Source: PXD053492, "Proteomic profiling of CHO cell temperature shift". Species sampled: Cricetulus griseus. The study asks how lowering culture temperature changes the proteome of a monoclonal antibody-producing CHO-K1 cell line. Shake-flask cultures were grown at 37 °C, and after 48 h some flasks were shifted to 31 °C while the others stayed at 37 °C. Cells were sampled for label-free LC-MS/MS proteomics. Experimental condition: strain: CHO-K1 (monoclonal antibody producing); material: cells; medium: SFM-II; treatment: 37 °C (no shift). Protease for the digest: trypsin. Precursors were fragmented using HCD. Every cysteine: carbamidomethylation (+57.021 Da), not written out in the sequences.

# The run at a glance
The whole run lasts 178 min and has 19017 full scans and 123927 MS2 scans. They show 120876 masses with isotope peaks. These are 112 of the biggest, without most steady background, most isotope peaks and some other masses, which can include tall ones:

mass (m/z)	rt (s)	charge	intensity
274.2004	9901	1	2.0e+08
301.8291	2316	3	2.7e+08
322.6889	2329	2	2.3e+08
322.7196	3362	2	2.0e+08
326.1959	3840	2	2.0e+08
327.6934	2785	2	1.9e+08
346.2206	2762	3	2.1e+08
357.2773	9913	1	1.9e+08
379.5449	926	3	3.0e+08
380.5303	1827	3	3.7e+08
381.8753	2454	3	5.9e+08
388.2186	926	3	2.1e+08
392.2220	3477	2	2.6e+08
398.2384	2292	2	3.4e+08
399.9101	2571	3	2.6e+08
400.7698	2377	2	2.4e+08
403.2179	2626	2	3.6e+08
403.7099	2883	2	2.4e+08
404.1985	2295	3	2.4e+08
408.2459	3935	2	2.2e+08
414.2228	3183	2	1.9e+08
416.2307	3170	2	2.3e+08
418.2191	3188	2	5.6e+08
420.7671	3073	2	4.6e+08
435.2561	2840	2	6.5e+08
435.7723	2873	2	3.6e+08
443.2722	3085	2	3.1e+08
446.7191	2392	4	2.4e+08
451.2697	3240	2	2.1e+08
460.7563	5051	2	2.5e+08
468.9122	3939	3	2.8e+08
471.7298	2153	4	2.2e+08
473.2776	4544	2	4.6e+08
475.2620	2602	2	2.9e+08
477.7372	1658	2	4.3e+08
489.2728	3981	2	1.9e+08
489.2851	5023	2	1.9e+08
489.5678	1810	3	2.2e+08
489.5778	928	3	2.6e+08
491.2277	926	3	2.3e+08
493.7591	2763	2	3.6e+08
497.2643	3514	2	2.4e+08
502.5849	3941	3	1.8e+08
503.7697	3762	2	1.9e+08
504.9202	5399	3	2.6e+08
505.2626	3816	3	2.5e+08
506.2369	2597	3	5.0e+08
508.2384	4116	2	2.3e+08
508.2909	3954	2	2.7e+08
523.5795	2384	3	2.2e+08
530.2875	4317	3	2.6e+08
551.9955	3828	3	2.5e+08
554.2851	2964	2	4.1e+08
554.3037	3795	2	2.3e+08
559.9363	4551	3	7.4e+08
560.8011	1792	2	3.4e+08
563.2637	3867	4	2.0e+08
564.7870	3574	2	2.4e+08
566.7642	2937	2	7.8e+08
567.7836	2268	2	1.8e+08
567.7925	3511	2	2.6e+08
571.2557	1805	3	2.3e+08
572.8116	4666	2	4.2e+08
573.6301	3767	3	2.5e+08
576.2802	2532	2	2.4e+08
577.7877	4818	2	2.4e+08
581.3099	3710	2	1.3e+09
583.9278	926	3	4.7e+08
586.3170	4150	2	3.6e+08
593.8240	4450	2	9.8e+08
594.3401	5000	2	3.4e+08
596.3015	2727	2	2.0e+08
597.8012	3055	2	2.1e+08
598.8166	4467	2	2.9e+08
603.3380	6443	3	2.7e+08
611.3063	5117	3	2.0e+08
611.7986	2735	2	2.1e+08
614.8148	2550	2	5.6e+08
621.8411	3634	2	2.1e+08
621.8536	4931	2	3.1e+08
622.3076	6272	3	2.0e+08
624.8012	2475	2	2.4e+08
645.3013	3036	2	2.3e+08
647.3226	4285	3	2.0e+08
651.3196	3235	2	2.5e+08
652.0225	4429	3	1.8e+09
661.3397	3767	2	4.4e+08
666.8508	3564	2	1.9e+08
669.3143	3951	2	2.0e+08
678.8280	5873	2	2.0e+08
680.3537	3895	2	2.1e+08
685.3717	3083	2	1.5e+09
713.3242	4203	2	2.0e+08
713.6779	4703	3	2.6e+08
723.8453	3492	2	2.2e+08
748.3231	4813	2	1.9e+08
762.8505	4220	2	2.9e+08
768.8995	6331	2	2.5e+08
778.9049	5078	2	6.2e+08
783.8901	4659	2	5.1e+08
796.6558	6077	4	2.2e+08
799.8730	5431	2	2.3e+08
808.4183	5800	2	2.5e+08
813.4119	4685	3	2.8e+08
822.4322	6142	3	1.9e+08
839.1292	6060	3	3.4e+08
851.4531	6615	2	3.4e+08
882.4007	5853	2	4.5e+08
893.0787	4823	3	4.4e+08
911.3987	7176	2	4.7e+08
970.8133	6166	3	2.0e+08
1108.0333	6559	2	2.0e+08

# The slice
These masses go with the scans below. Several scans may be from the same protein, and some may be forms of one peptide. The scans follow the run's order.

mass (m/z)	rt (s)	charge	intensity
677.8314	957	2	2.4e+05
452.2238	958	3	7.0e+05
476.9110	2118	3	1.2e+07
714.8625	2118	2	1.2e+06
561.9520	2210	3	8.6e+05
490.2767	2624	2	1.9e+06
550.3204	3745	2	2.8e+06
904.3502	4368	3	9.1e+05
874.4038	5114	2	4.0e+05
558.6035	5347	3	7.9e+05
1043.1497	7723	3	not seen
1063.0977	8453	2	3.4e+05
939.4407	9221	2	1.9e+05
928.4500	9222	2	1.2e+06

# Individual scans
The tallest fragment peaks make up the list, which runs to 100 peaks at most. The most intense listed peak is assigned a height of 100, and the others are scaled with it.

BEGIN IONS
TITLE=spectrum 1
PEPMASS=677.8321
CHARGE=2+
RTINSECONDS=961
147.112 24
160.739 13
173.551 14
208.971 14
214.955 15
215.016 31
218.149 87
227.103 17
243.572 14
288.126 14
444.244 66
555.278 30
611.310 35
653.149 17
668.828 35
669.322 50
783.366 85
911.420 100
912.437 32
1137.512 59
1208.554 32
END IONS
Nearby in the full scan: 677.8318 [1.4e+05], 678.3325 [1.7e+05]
Assignments: 147.112 [y1]; 218.149 [y2]; 444.244 [y4]; 611.310 [b5]; 783.366 [b7]; 911.420 [b8]; 1137.512 [b10]; 1208.554 [b11]; 555.278 [y5-NH3]; 668.828 [p-H2O^2+]; 669.322 [p-NH3^2+]; 227.103 [internal PE]
Match: RPLEDGDQPEAK, probable
From: Far upstream element-binding protein 1 (H671_1g1605, A0A098KXA8)

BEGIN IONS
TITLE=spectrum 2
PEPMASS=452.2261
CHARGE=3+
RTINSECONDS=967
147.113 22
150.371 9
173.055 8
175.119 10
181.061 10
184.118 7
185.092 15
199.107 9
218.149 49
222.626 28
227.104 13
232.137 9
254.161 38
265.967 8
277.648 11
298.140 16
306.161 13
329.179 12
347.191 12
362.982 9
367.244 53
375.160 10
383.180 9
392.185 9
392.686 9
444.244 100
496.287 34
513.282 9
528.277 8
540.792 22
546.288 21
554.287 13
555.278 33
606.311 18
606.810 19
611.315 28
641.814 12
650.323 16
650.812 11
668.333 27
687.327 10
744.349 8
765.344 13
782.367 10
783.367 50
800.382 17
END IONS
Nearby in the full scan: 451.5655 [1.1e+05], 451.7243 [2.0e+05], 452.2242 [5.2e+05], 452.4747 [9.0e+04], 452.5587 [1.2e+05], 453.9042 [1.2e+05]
The same neutral mass as scan 1, at another charge and at about the same time. Shared peaks include that scan's b5, b7, y1, y2 and y4.
Assignments: 147.113 [y1]; 218.149 [y2]; 347.191 [y3]; 444.244 [y4]; 222.626 [y4^2+]; 687.327 [y6]; 744.349 [y7]; 254.161 [b2]; 367.244 [b3]; 496.287 [b4]; 611.315 [b5]; 306.161 [b5^2+]; 668.333 [b6]; 783.367 [b7]; 392.185 [b7^2+]; 329.179 [y3-H2O]; 554.287 [y5-H2O]; 555.278 [y5-NH3]; 277.648 [y5-H2O^2+]; 175.119 [b3-H2O^2+]; 650.323 [b6-H2O]; 765.344 [b7-H2O]; 383.180 [b7-H2O^2+]; 173.055 [internal DG]; 199.107 [internal PE-CO]; 227.104 [internal PE]; 298.140 [internal PEA]
Match: RPLEDGDQPEAK, probable
From: Far upstream element-binding protein 1 (H671_1g1605, A0A098KXA8)

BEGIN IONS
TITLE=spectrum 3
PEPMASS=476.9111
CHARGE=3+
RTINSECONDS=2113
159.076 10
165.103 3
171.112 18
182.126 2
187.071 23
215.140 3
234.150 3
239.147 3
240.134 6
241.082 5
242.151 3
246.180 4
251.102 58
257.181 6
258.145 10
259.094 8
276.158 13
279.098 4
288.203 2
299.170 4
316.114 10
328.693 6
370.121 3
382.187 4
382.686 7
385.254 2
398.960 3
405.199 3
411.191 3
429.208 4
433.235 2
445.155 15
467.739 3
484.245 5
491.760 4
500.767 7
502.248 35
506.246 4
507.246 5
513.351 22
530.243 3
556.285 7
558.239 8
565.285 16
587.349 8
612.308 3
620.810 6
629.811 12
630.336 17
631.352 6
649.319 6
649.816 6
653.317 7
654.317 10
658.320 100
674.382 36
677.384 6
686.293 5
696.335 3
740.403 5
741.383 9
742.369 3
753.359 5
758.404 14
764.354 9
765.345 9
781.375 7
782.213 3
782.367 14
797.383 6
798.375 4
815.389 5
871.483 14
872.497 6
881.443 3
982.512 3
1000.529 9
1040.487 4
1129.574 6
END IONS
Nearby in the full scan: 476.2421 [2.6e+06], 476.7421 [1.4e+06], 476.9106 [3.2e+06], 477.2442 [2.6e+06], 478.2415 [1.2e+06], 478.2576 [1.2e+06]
Assignments: 276.158 [y2]; 405.199 [y3]; 502.248 [y4]; 630.336 [y5]; 758.404 [y6]; 871.483 [y7]; 1000.529 [y8]; 500.767 [y8^2+]; 1129.574 [y9]; 565.285 [y9^2+]; 629.811 [y10^2+]; 658.320 [y11^2+]; 171.112 [b2]; 558.239 [b5]; 258.145 [y2-H2O]; 484.245 [y4-H2O]; 740.403 [y6-H2O]; 741.383 [y6-NH3]; 982.512 [y8-H2O]; 491.760 [y8-H2O^2+]; 556.285 [y9-H2O^2+]; 620.810 [y10-H2O^2+]; 649.319 [y11-H2O^2+]; 649.816 [y11-NH3^2+]; 411.191 [b4-H2O]; 653.317 [b6-H2O]; 781.375 [b7-H2O]; 782.367 [b7-NH3]; 530.243 [a5]; 159.076 [internal GE-CO]; 187.071 [internal GE]; 241.082 [internal EE-H2O]; 242.151 [internal IQ]; 259.094 [internal EE]; 316.114 [internal GEE]; 445.155 [internal GEEE]
Match: IGEEEIQKPEEK, confident
From: Splicing factor 3A subunit 1 (Sf3a1, G3I142)

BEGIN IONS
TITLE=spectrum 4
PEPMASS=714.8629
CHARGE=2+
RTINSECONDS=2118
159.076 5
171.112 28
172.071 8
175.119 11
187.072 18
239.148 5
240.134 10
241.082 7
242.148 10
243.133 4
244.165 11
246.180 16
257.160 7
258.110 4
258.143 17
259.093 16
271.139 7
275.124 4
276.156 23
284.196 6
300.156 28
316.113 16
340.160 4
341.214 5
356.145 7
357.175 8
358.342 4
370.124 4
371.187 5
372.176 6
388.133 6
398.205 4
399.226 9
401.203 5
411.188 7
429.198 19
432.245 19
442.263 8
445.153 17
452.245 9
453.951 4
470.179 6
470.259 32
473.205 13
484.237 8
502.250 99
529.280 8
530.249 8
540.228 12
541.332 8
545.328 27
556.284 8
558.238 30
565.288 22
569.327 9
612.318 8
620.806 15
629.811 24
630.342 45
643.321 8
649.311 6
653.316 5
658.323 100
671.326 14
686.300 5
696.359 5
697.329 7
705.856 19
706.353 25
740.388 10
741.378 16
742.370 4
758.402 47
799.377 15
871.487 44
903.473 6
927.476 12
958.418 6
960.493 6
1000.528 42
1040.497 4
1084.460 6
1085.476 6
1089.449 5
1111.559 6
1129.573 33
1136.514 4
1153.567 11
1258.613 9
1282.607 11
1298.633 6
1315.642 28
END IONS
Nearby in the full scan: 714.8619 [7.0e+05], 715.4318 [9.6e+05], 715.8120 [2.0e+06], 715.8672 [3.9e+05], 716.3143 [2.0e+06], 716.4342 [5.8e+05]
The same neutral mass as scan 3, in a different charge state and at about the same time. The peaks in common include that scan's y5, y6, y7, y8, y9, y9^2+, y10^2+ and y11^2+.
Assignments: 276.156 [y2]; 502.250 [y4]; 630.342 [y5]; 758.402 [y6]; 871.487 [y7]; 1000.528 [y8]; 1129.573 [y9]; 565.288 [y9^2+]; 1258.613 [y10]; 629.811 [y10^2+]; 1315.642 [y11]; 658.323 [y11^2+]; 171.112 [b2]; 300.156 [b3]; 429.198 [b4]; 558.238 [b5]; 671.326 [b6]; 799.377 [b7]; 927.476 [b8]; 1153.567 [b10]; 1282.607 [b11]; 258.143 [y2-H2O]; 484.237 [y4-H2O]; 740.388 [y6-H2O]; 741.378 [y6-NH3]; 371.187 [y6-NH3^2+]; 1111.559 [y9-H2O]; 556.284 [y9-H2O^2+]; 620.806 [y10-H2O^2+]; 649.311 [y11-H2O^2+]; 411.188 [b4-H2O]; 540.228 [b5-H2O]; 653.316 [b6-H2O]; 401.203 [a4]; 530.249 [a5]; 705.856 [p-H2O^2+]; 706.353 [p-NH3^2+]; 159.076 [internal GE-CO]; 187.072 [internal GE]; 241.082 [internal EE-H2O]; 242.148 [internal IQ]; 243.133 [internal EI]; 257.160 [internal QK]; 259.093 [internal EE]; 316.113 [internal GEE]; 356.145 [internal PEE]; 370.124 [internal EEE-H2O]; 372.176 [internal EEI]; 388.133 [internal EEE]; 445.153 [internal GEEE]
Match: IGEEEIQKPEEK, confident
From: Splicing factor 3A subunit 1 (Sf3a1, G3I142)

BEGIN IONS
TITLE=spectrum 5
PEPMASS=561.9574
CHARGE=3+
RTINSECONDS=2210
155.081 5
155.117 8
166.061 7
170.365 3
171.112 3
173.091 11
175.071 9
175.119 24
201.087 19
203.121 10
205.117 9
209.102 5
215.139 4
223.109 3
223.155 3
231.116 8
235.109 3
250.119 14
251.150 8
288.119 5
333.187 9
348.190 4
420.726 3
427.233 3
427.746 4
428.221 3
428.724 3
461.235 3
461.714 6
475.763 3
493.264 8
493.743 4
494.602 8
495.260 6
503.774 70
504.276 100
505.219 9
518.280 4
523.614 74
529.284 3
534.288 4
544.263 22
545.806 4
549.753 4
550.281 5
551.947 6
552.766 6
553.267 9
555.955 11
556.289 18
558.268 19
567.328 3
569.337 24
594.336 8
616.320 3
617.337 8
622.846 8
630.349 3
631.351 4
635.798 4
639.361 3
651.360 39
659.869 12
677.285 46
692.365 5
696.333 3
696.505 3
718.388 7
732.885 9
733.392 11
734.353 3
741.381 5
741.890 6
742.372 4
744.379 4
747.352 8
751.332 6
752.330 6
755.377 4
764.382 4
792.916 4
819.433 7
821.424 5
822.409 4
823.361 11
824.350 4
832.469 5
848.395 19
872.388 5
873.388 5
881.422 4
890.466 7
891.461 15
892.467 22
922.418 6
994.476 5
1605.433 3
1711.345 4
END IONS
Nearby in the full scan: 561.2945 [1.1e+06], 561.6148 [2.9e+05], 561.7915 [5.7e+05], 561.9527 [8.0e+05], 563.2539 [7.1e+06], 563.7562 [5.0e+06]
Assignments: 175.119 [y1]; 569.337 [y5]; 427.746 [y7^2+]; 659.869 [y12^2+]; 494.602 [y13^3+]; 523.614 [y14^3+]; 493.743 [b9^2+]; 558.268 [b10^2+]; 755.377 [b14^2+]; 545.806 [y9-NH3^2+]; 594.336 [y10-NH3^2+]; 622.846 [y11-NH3^2+]; 651.360 [y12-NH3^2+]; 732.885 [y13-NH3^2+]; 549.753 [b10-NH3^2+]; 175.071 [a2]; 555.955 [p-H2O^3+]; 556.289 [p-NH3^3+]; 733.392 [y13-NH3^2+ 13C]
Match: DSYGGPPRREPLPSR, possible
From: Heterogeneous nuclear ribonucleoprotein G-like 1-like protein (Rbmx, A0A061I1F0), if the peptide is right

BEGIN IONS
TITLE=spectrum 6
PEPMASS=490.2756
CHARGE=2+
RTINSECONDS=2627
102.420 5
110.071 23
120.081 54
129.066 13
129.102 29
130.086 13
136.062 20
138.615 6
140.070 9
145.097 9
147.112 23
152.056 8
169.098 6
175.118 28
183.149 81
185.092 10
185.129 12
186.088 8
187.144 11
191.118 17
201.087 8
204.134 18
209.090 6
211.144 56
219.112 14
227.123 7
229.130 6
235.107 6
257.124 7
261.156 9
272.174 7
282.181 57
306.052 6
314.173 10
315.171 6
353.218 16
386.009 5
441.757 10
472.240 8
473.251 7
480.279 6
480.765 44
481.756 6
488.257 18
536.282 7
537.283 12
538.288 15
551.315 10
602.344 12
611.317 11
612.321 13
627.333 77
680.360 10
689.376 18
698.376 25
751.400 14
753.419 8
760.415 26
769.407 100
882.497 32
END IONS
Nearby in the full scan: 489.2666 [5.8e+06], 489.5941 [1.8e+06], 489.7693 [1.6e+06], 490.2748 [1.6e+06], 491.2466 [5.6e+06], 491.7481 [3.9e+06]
Assignments: 175.118 [y1]; 698.376 [y5]; 769.407 [y6]; 882.497 [y7]; 441.757 [y7^2+]; 211.144 [b2]; 282.181 [b3]; 680.360 [y5-H2O]; 751.400 [y6-H2O]; 183.149 [a2]; 481.756 [p-NH3^2+]; 110.071 [imm. H]
Match: PLAHLSWR, unlikely
From: Sterile alpha motif domain-containing protein 12 (I79_007334, G3HA88), if the peptide is right

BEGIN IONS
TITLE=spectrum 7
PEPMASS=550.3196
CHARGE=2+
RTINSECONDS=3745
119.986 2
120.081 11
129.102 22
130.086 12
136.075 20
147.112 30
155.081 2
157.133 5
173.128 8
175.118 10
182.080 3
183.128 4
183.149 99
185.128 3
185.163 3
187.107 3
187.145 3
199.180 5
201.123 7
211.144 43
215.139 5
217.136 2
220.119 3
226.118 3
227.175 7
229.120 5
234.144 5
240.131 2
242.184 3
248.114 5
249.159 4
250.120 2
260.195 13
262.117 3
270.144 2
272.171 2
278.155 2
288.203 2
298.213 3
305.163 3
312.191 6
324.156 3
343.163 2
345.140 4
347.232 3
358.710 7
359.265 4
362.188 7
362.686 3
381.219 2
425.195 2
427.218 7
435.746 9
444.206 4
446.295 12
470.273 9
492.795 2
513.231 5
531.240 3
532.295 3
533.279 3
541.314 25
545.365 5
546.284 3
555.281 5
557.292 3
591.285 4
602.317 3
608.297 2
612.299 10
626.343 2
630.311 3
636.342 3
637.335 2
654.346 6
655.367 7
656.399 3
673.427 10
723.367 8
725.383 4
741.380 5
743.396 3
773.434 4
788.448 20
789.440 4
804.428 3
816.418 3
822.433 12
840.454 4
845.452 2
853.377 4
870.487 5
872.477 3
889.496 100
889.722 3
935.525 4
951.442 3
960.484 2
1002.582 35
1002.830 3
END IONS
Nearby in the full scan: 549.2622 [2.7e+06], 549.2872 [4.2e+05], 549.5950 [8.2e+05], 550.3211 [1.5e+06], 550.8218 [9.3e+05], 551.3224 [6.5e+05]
Assignments: 147.112 [y1]; 260.195 [y2]; 359.265 [y3]; 446.295 [y4]; 545.365 [y5]; 673.427 [y6]; 788.448 [y7]; 889.496 [y8]; 1002.582 [y9]; 211.144 [b2]; 312.191 [b3]; 427.218 [b4]; 555.281 [b5]; 654.346 [b6]; 741.380 [b7]; 840.454 [b8]; 129.102 [y1-H2O]; 130.086 [y1-NH3]; 242.184 [y2-H2O]; 656.399 [y6-NH3]; 872.477 [y8-NH3]; 492.795 [y9-H2O^2+]; 636.342 [b6-H2O]; 723.367 [b7-H2O]; 822.433 [b8-H2O]; 935.525 [b9-H2O]; 183.149 [a2]; 541.314 [p-H2O^2+]; 187.107 [internal VS]; 187.145 [internal LT-CO]; 215.139 [internal LT]; 343.163 [internal DQV]; 345.140 [internal TDQ]; 444.206 [internal TDQV]
Match: PLTDQVSVIK, confident
From: Splicing factor 3A subunit 1 (Sf3a1, G3I142)

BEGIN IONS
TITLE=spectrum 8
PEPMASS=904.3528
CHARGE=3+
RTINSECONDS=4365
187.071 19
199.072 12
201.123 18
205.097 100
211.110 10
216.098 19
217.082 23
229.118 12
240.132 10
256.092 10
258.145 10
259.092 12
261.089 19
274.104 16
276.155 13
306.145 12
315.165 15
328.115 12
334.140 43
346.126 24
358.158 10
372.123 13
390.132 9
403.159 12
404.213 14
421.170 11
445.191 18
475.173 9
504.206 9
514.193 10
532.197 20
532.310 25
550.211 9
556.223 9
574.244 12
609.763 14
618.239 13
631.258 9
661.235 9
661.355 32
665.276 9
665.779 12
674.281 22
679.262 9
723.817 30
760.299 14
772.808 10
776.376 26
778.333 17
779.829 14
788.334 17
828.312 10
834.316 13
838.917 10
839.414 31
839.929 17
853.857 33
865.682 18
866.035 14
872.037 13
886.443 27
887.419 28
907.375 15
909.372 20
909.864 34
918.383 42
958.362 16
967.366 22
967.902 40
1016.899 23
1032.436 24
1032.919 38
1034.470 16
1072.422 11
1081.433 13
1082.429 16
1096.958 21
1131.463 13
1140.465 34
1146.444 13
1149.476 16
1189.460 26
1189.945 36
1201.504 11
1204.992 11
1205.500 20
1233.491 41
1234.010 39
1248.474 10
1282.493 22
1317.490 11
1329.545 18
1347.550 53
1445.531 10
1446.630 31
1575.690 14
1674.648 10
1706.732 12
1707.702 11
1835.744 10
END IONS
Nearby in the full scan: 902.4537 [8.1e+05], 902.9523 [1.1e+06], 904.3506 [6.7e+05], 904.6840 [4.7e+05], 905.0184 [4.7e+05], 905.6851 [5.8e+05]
Assignments: 276.155 [y2]; 404.213 [y3]; 532.310 [y4]; 661.355 [y5]; 776.376 [y6]; 1034.470 [y8]; 1149.476 [y9]; 1445.531 [y11]; 772.808 [y12^2+]; 967.366 [y15^2+]; 1016.899 [y16^2+]; 1081.433 [y17^2+]; 1189.460 [y19^2+]; 1282.493 [y21^2+]; 205.097 [b2]; 334.140 [b3]; 421.170 [b4]; 550.211 [b5]; 679.262 [b6]; 778.333 [b7]; 907.375 [b8]; 258.145 [y2-H2O]; 887.419 [y7-H2O]; 1131.463 [y9-H2O]; 609.763 [y10-H3PO4^2+]; 1347.550 [y11-H3PO4]; 674.281 [y11-H3PO4^2+]; 1446.630 [y12-H3PO4]; 723.817 [y12-H3PO4^2+]; 1575.690 [y13-H3PO4]; 788.334 [y13-H3PO4^2+]; 828.312 [y13-H2O^2+]; 1706.732 [y14-H3PO4]; 853.857 [y14-H3PO4^2+]; 1835.744 [y15-H3PO4]; 918.383 [y15-H3PO4^2+]; 958.362 [y15-H2O^2+]; 967.902 [y16-H3PO4^2+]; 1032.436 [y17-H3PO4^2+]; 1072.422 [y17-H2O^2+]; 1096.958 [y18-H3PO4^2+]; 1140.465 [y19-H3PO4^2+]; 1204.992 [y20-H3PO4^2+]; 1233.491 [y21-H3PO4^2+]; 403.159 [b4-H2O]; 532.197 [b5-H2O]; 661.235 [b6-H2O]; 306.145 [a3]; 187.071 [internal GE]; 199.072 [internal ES-H2O]; 201.123 [internal EV-CO]; 217.082 [internal ES]; 229.118 [internal EV]; 256.092 [internal GES-H2O]; 259.092 [internal EE]; 261.089 [internal EM]; 274.104 [internal GES]; 328.115 [internal ESE-H2O]; 346.126 [internal ESE]; 372.123 [internal EME-H2O]; 390.132 [internal EME]; 445.191 [internal SEEV]; 1205.500 [y20-H3PO4^2+ 13C]
Match: FGESEEVEMEVES(ph)DEEDEKQEK, confident
From: Splicing factor 3A subunit 1 (Sf3a1, G3I142)

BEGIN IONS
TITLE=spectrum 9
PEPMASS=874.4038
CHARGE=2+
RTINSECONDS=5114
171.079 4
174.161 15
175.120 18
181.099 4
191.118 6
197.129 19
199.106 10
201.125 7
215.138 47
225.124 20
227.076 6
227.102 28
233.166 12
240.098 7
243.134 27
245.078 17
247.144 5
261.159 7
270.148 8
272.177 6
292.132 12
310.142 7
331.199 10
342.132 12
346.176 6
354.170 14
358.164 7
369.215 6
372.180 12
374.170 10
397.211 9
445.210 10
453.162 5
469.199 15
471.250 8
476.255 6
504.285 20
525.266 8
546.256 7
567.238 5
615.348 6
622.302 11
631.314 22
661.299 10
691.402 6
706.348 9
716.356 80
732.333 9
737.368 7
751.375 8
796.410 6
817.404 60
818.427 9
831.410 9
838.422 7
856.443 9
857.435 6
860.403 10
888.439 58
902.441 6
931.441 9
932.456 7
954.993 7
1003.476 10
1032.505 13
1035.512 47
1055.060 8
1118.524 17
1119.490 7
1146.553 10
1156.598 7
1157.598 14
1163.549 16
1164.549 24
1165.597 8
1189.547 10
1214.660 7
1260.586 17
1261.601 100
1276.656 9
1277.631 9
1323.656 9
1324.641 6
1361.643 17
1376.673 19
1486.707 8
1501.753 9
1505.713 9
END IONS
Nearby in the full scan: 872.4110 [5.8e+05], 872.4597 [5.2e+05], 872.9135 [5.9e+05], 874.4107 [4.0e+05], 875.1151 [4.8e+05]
Assignments: 175.120 [y1]; 504.285 [y4]; 716.356 [y6]; 817.404 [y7]; 888.439 [y8]; 1035.512 [y9]; 1164.549 [y10]; 1261.601 [y11]; 631.314 [y11^2+]; 243.134 [b2]; 372.180 [b3]; 1146.553 [y10-H2O]; 622.302 [y11-H2O^2+]; 225.124 [b2-H2O]; 354.170 [b3-H2O]; 469.199 [b4-H2O]; 215.138 [a2]; 181.099 [internal TP-H2O]; 199.106 [internal TP]; 227.102 [internal PE]; 245.078 [internal ED]; 342.132 [internal EDP]; 358.164 [internal LED]; 374.170 [internal PEF]; 445.210 [internal PEFA]; 546.256 [internal PEFAT]
Match: ELEDPEFATPDTLDR, confident
From: Spermatogenesis associated, serine-rich 2 (Spats2, A0A8C2LTY8)

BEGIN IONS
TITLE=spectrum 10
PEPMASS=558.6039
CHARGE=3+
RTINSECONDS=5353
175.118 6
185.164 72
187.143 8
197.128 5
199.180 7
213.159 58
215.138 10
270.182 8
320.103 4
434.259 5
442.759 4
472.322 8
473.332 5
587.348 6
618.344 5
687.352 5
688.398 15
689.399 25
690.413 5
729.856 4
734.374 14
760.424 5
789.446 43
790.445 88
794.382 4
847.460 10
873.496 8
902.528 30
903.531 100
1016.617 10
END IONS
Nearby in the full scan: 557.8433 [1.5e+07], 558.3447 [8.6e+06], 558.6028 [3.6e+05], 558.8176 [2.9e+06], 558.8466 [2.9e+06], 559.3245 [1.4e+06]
Assignments: none
Match: not identified
Several fragments fit a peptide of similar m/z: VLITTDLLAR, charge 2, m/z 557.84; its peaks: 175.118 [y1]; 213.159 [b2]; 472.322 [y4]; 587.348 [y5]; 688.398 [y6]; 789.446 [y7]; 902.528 [y8]

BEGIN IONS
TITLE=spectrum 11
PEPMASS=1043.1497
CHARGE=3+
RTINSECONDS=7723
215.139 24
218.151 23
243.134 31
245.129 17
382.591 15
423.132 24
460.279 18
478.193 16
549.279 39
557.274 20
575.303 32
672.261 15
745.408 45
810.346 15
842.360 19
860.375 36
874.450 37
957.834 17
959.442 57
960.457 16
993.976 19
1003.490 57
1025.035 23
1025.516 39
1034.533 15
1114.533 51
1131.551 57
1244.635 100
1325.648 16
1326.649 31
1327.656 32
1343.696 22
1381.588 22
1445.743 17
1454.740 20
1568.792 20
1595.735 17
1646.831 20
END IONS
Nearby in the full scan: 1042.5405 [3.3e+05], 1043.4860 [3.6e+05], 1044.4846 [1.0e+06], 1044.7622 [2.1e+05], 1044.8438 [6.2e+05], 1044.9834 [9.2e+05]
Assignments: 218.151 [y2]; 460.279 [y4]; 575.303 [y5]; 745.408 [y7]; 874.450 [y8]; 1003.490 [y9]; 1131.551 [y10]; 1244.635 [y11]; 1343.696 [y12]; 1646.831 [y15]; 243.134 [b2]; 860.375 [b8]; 959.442 [b9]; 1381.588 [b12]; 1114.533 [y10-NH3]; 557.274 [y10-H2O^2+]; 842.360 [b8-H2O]; 215.139 [a2]; 423.132 [internal CFD]
Match: ELLCSADAVCFDVDSTVIQEEGIDELAK as its M+1 isotope, confident
From: Phosphoserine phosphatase (I79_017662, G3I2M2)

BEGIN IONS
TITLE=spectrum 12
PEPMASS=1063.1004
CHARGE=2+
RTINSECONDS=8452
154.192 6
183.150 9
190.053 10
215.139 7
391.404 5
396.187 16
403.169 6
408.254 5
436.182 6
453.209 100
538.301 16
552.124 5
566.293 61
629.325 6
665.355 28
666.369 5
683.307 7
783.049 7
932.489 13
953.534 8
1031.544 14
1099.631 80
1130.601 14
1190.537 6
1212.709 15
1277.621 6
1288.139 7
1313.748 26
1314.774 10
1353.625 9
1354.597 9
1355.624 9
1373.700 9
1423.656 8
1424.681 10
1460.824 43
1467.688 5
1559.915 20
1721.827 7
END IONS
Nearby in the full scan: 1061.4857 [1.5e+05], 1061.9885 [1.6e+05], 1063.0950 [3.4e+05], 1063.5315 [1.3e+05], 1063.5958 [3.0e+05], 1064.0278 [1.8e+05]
Assignments: 1099.631 [y10]; 1212.709 [y11]; 1313.748 [y12]; 1460.824 [y13]; 1559.915 [y14]; 396.187 [b4]; 453.209 [b5]; 566.293 [b6]; 665.355 [b7]; 436.182 [b5-NH3]; 215.139 [internal TL]
Match: LN(-nh3)GQGLVFTLPLTDQVSVIK, unlikely; LNGQ(-nh3)GLVFTLPLTDQVSVIK, unlikely
The peaks do not settle the modification site.
From: Splicing factor 3A subunit 1 (Sf3a1, G3I142), if the peptide is right

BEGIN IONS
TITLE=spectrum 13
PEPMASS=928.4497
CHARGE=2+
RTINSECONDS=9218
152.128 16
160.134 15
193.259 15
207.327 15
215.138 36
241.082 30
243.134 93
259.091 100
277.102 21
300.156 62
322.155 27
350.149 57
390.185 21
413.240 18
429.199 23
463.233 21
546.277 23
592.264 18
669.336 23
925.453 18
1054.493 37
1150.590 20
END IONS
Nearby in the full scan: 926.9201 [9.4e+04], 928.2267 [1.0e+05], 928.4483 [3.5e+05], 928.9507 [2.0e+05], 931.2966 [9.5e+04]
Assignments: 277.102 [y2]; 390.185 [y3]; 350.149 [b2]; 463.233 [b3]; 925.453 [b7]; 1054.493 [b8]; 259.091 [y2-H2O]; 546.277 [b4-H2O]; 322.155 [a2]; 215.138 [internal IT]; 243.134 [internal EL]; 300.156 [internal LGE]; 413.240 [internal ELLG]; 429.199 [internal GELE]
Match: WYITDFVELLGELEE, probable
From: Phosphoserine phosphatase (I79_017662, G3I2M2)

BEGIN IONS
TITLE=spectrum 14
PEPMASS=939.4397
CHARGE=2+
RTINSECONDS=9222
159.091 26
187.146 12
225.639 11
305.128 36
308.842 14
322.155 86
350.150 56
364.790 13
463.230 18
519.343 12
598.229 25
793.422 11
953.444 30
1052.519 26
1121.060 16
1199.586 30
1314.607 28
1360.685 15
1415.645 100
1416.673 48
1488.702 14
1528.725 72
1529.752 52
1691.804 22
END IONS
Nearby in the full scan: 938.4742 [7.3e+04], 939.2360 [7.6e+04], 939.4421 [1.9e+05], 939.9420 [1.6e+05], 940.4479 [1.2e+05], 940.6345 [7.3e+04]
Assignments: 598.229 [y5]; 953.444 [y8]; 1052.519 [y9]; 1199.586 [y10]; 1314.607 [y11]; 1415.645 [y12]; 1528.725 [y13]; 1691.804 [y14]; 350.150 [b2]; 463.230 [b3]; 1488.702 [b12]; 322.155 [a2]; 159.091 [imm. W]
Match: WYITDFVELLGELEE with a sodium ion in place of a proton (+21.982 Da); the site is not settled, probable
From: Phosphoserine phosphatase (I79_017662, G3I2M2)

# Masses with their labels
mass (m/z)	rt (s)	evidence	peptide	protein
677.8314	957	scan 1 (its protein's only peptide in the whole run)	RPLEDGDQPEAK	Far upstream element-binding protein 1 (A0A098KXA8) (rests on one peptide)
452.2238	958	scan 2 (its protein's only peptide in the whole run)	RPLEDGDQPEAK	Far upstream element-binding protein 1 (A0A098KXA8) (rests on one peptide)
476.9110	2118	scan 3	IGEEEIQKPEEK	Sf3a1
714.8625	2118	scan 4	IGEEEIQKPEEK	Sf3a1
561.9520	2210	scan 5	DSYGGPPRREPLPSR (only a guess)	Rbmx, if the peptide is right
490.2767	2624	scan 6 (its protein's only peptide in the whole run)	PLAHLSWR (only a guess)	Sterile alpha motif domain-containing protein 12 (G3HA88), if the peptide is right (rests on one peptide)
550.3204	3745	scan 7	PLTDQVSVIK	Sf3a1
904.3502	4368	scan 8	FGESEEVEMEVES(ph)DEEDEKQEK	Sf3a1
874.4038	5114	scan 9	ELEDPEFATPDTLDR	Spats2
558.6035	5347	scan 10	unassigned	-
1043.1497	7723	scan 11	ELLCSADAVCFDVDSTVIQEEGIDELAK as its M+1 isotope	Phosphoserine phosphatase (G3I2M2)
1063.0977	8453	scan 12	LN(-nh3)GQGLVFTLPLTDQVSVIK (only a guess)	Sf3a1, if the peptide is right
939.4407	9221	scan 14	WYITDFVELLGELEE with a sodium ion in place of a proton (+21.982 Da) (unlocalised)	Phosphoserine phosphatase (G3I2M2)
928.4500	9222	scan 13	WYITDFVELLGELEE	Phosphoserine phosphatase (G3I2M2)

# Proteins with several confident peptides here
- Scans 3, 4, 7 and 8: 3 peptides of Splicing factor 3A subunit 1 (Sf3a1, G3I142). These scans cover residues 317-338, 488-499 and 732-741 of its 793 residues. Scan 12 may belong here too.
- Scans 11, 13 and 14: 2 peptides of Phosphoserine phosphatase (I79_017662, G3I2M2). These scans cover residues 34-61 and 236-250 of its 250 residues.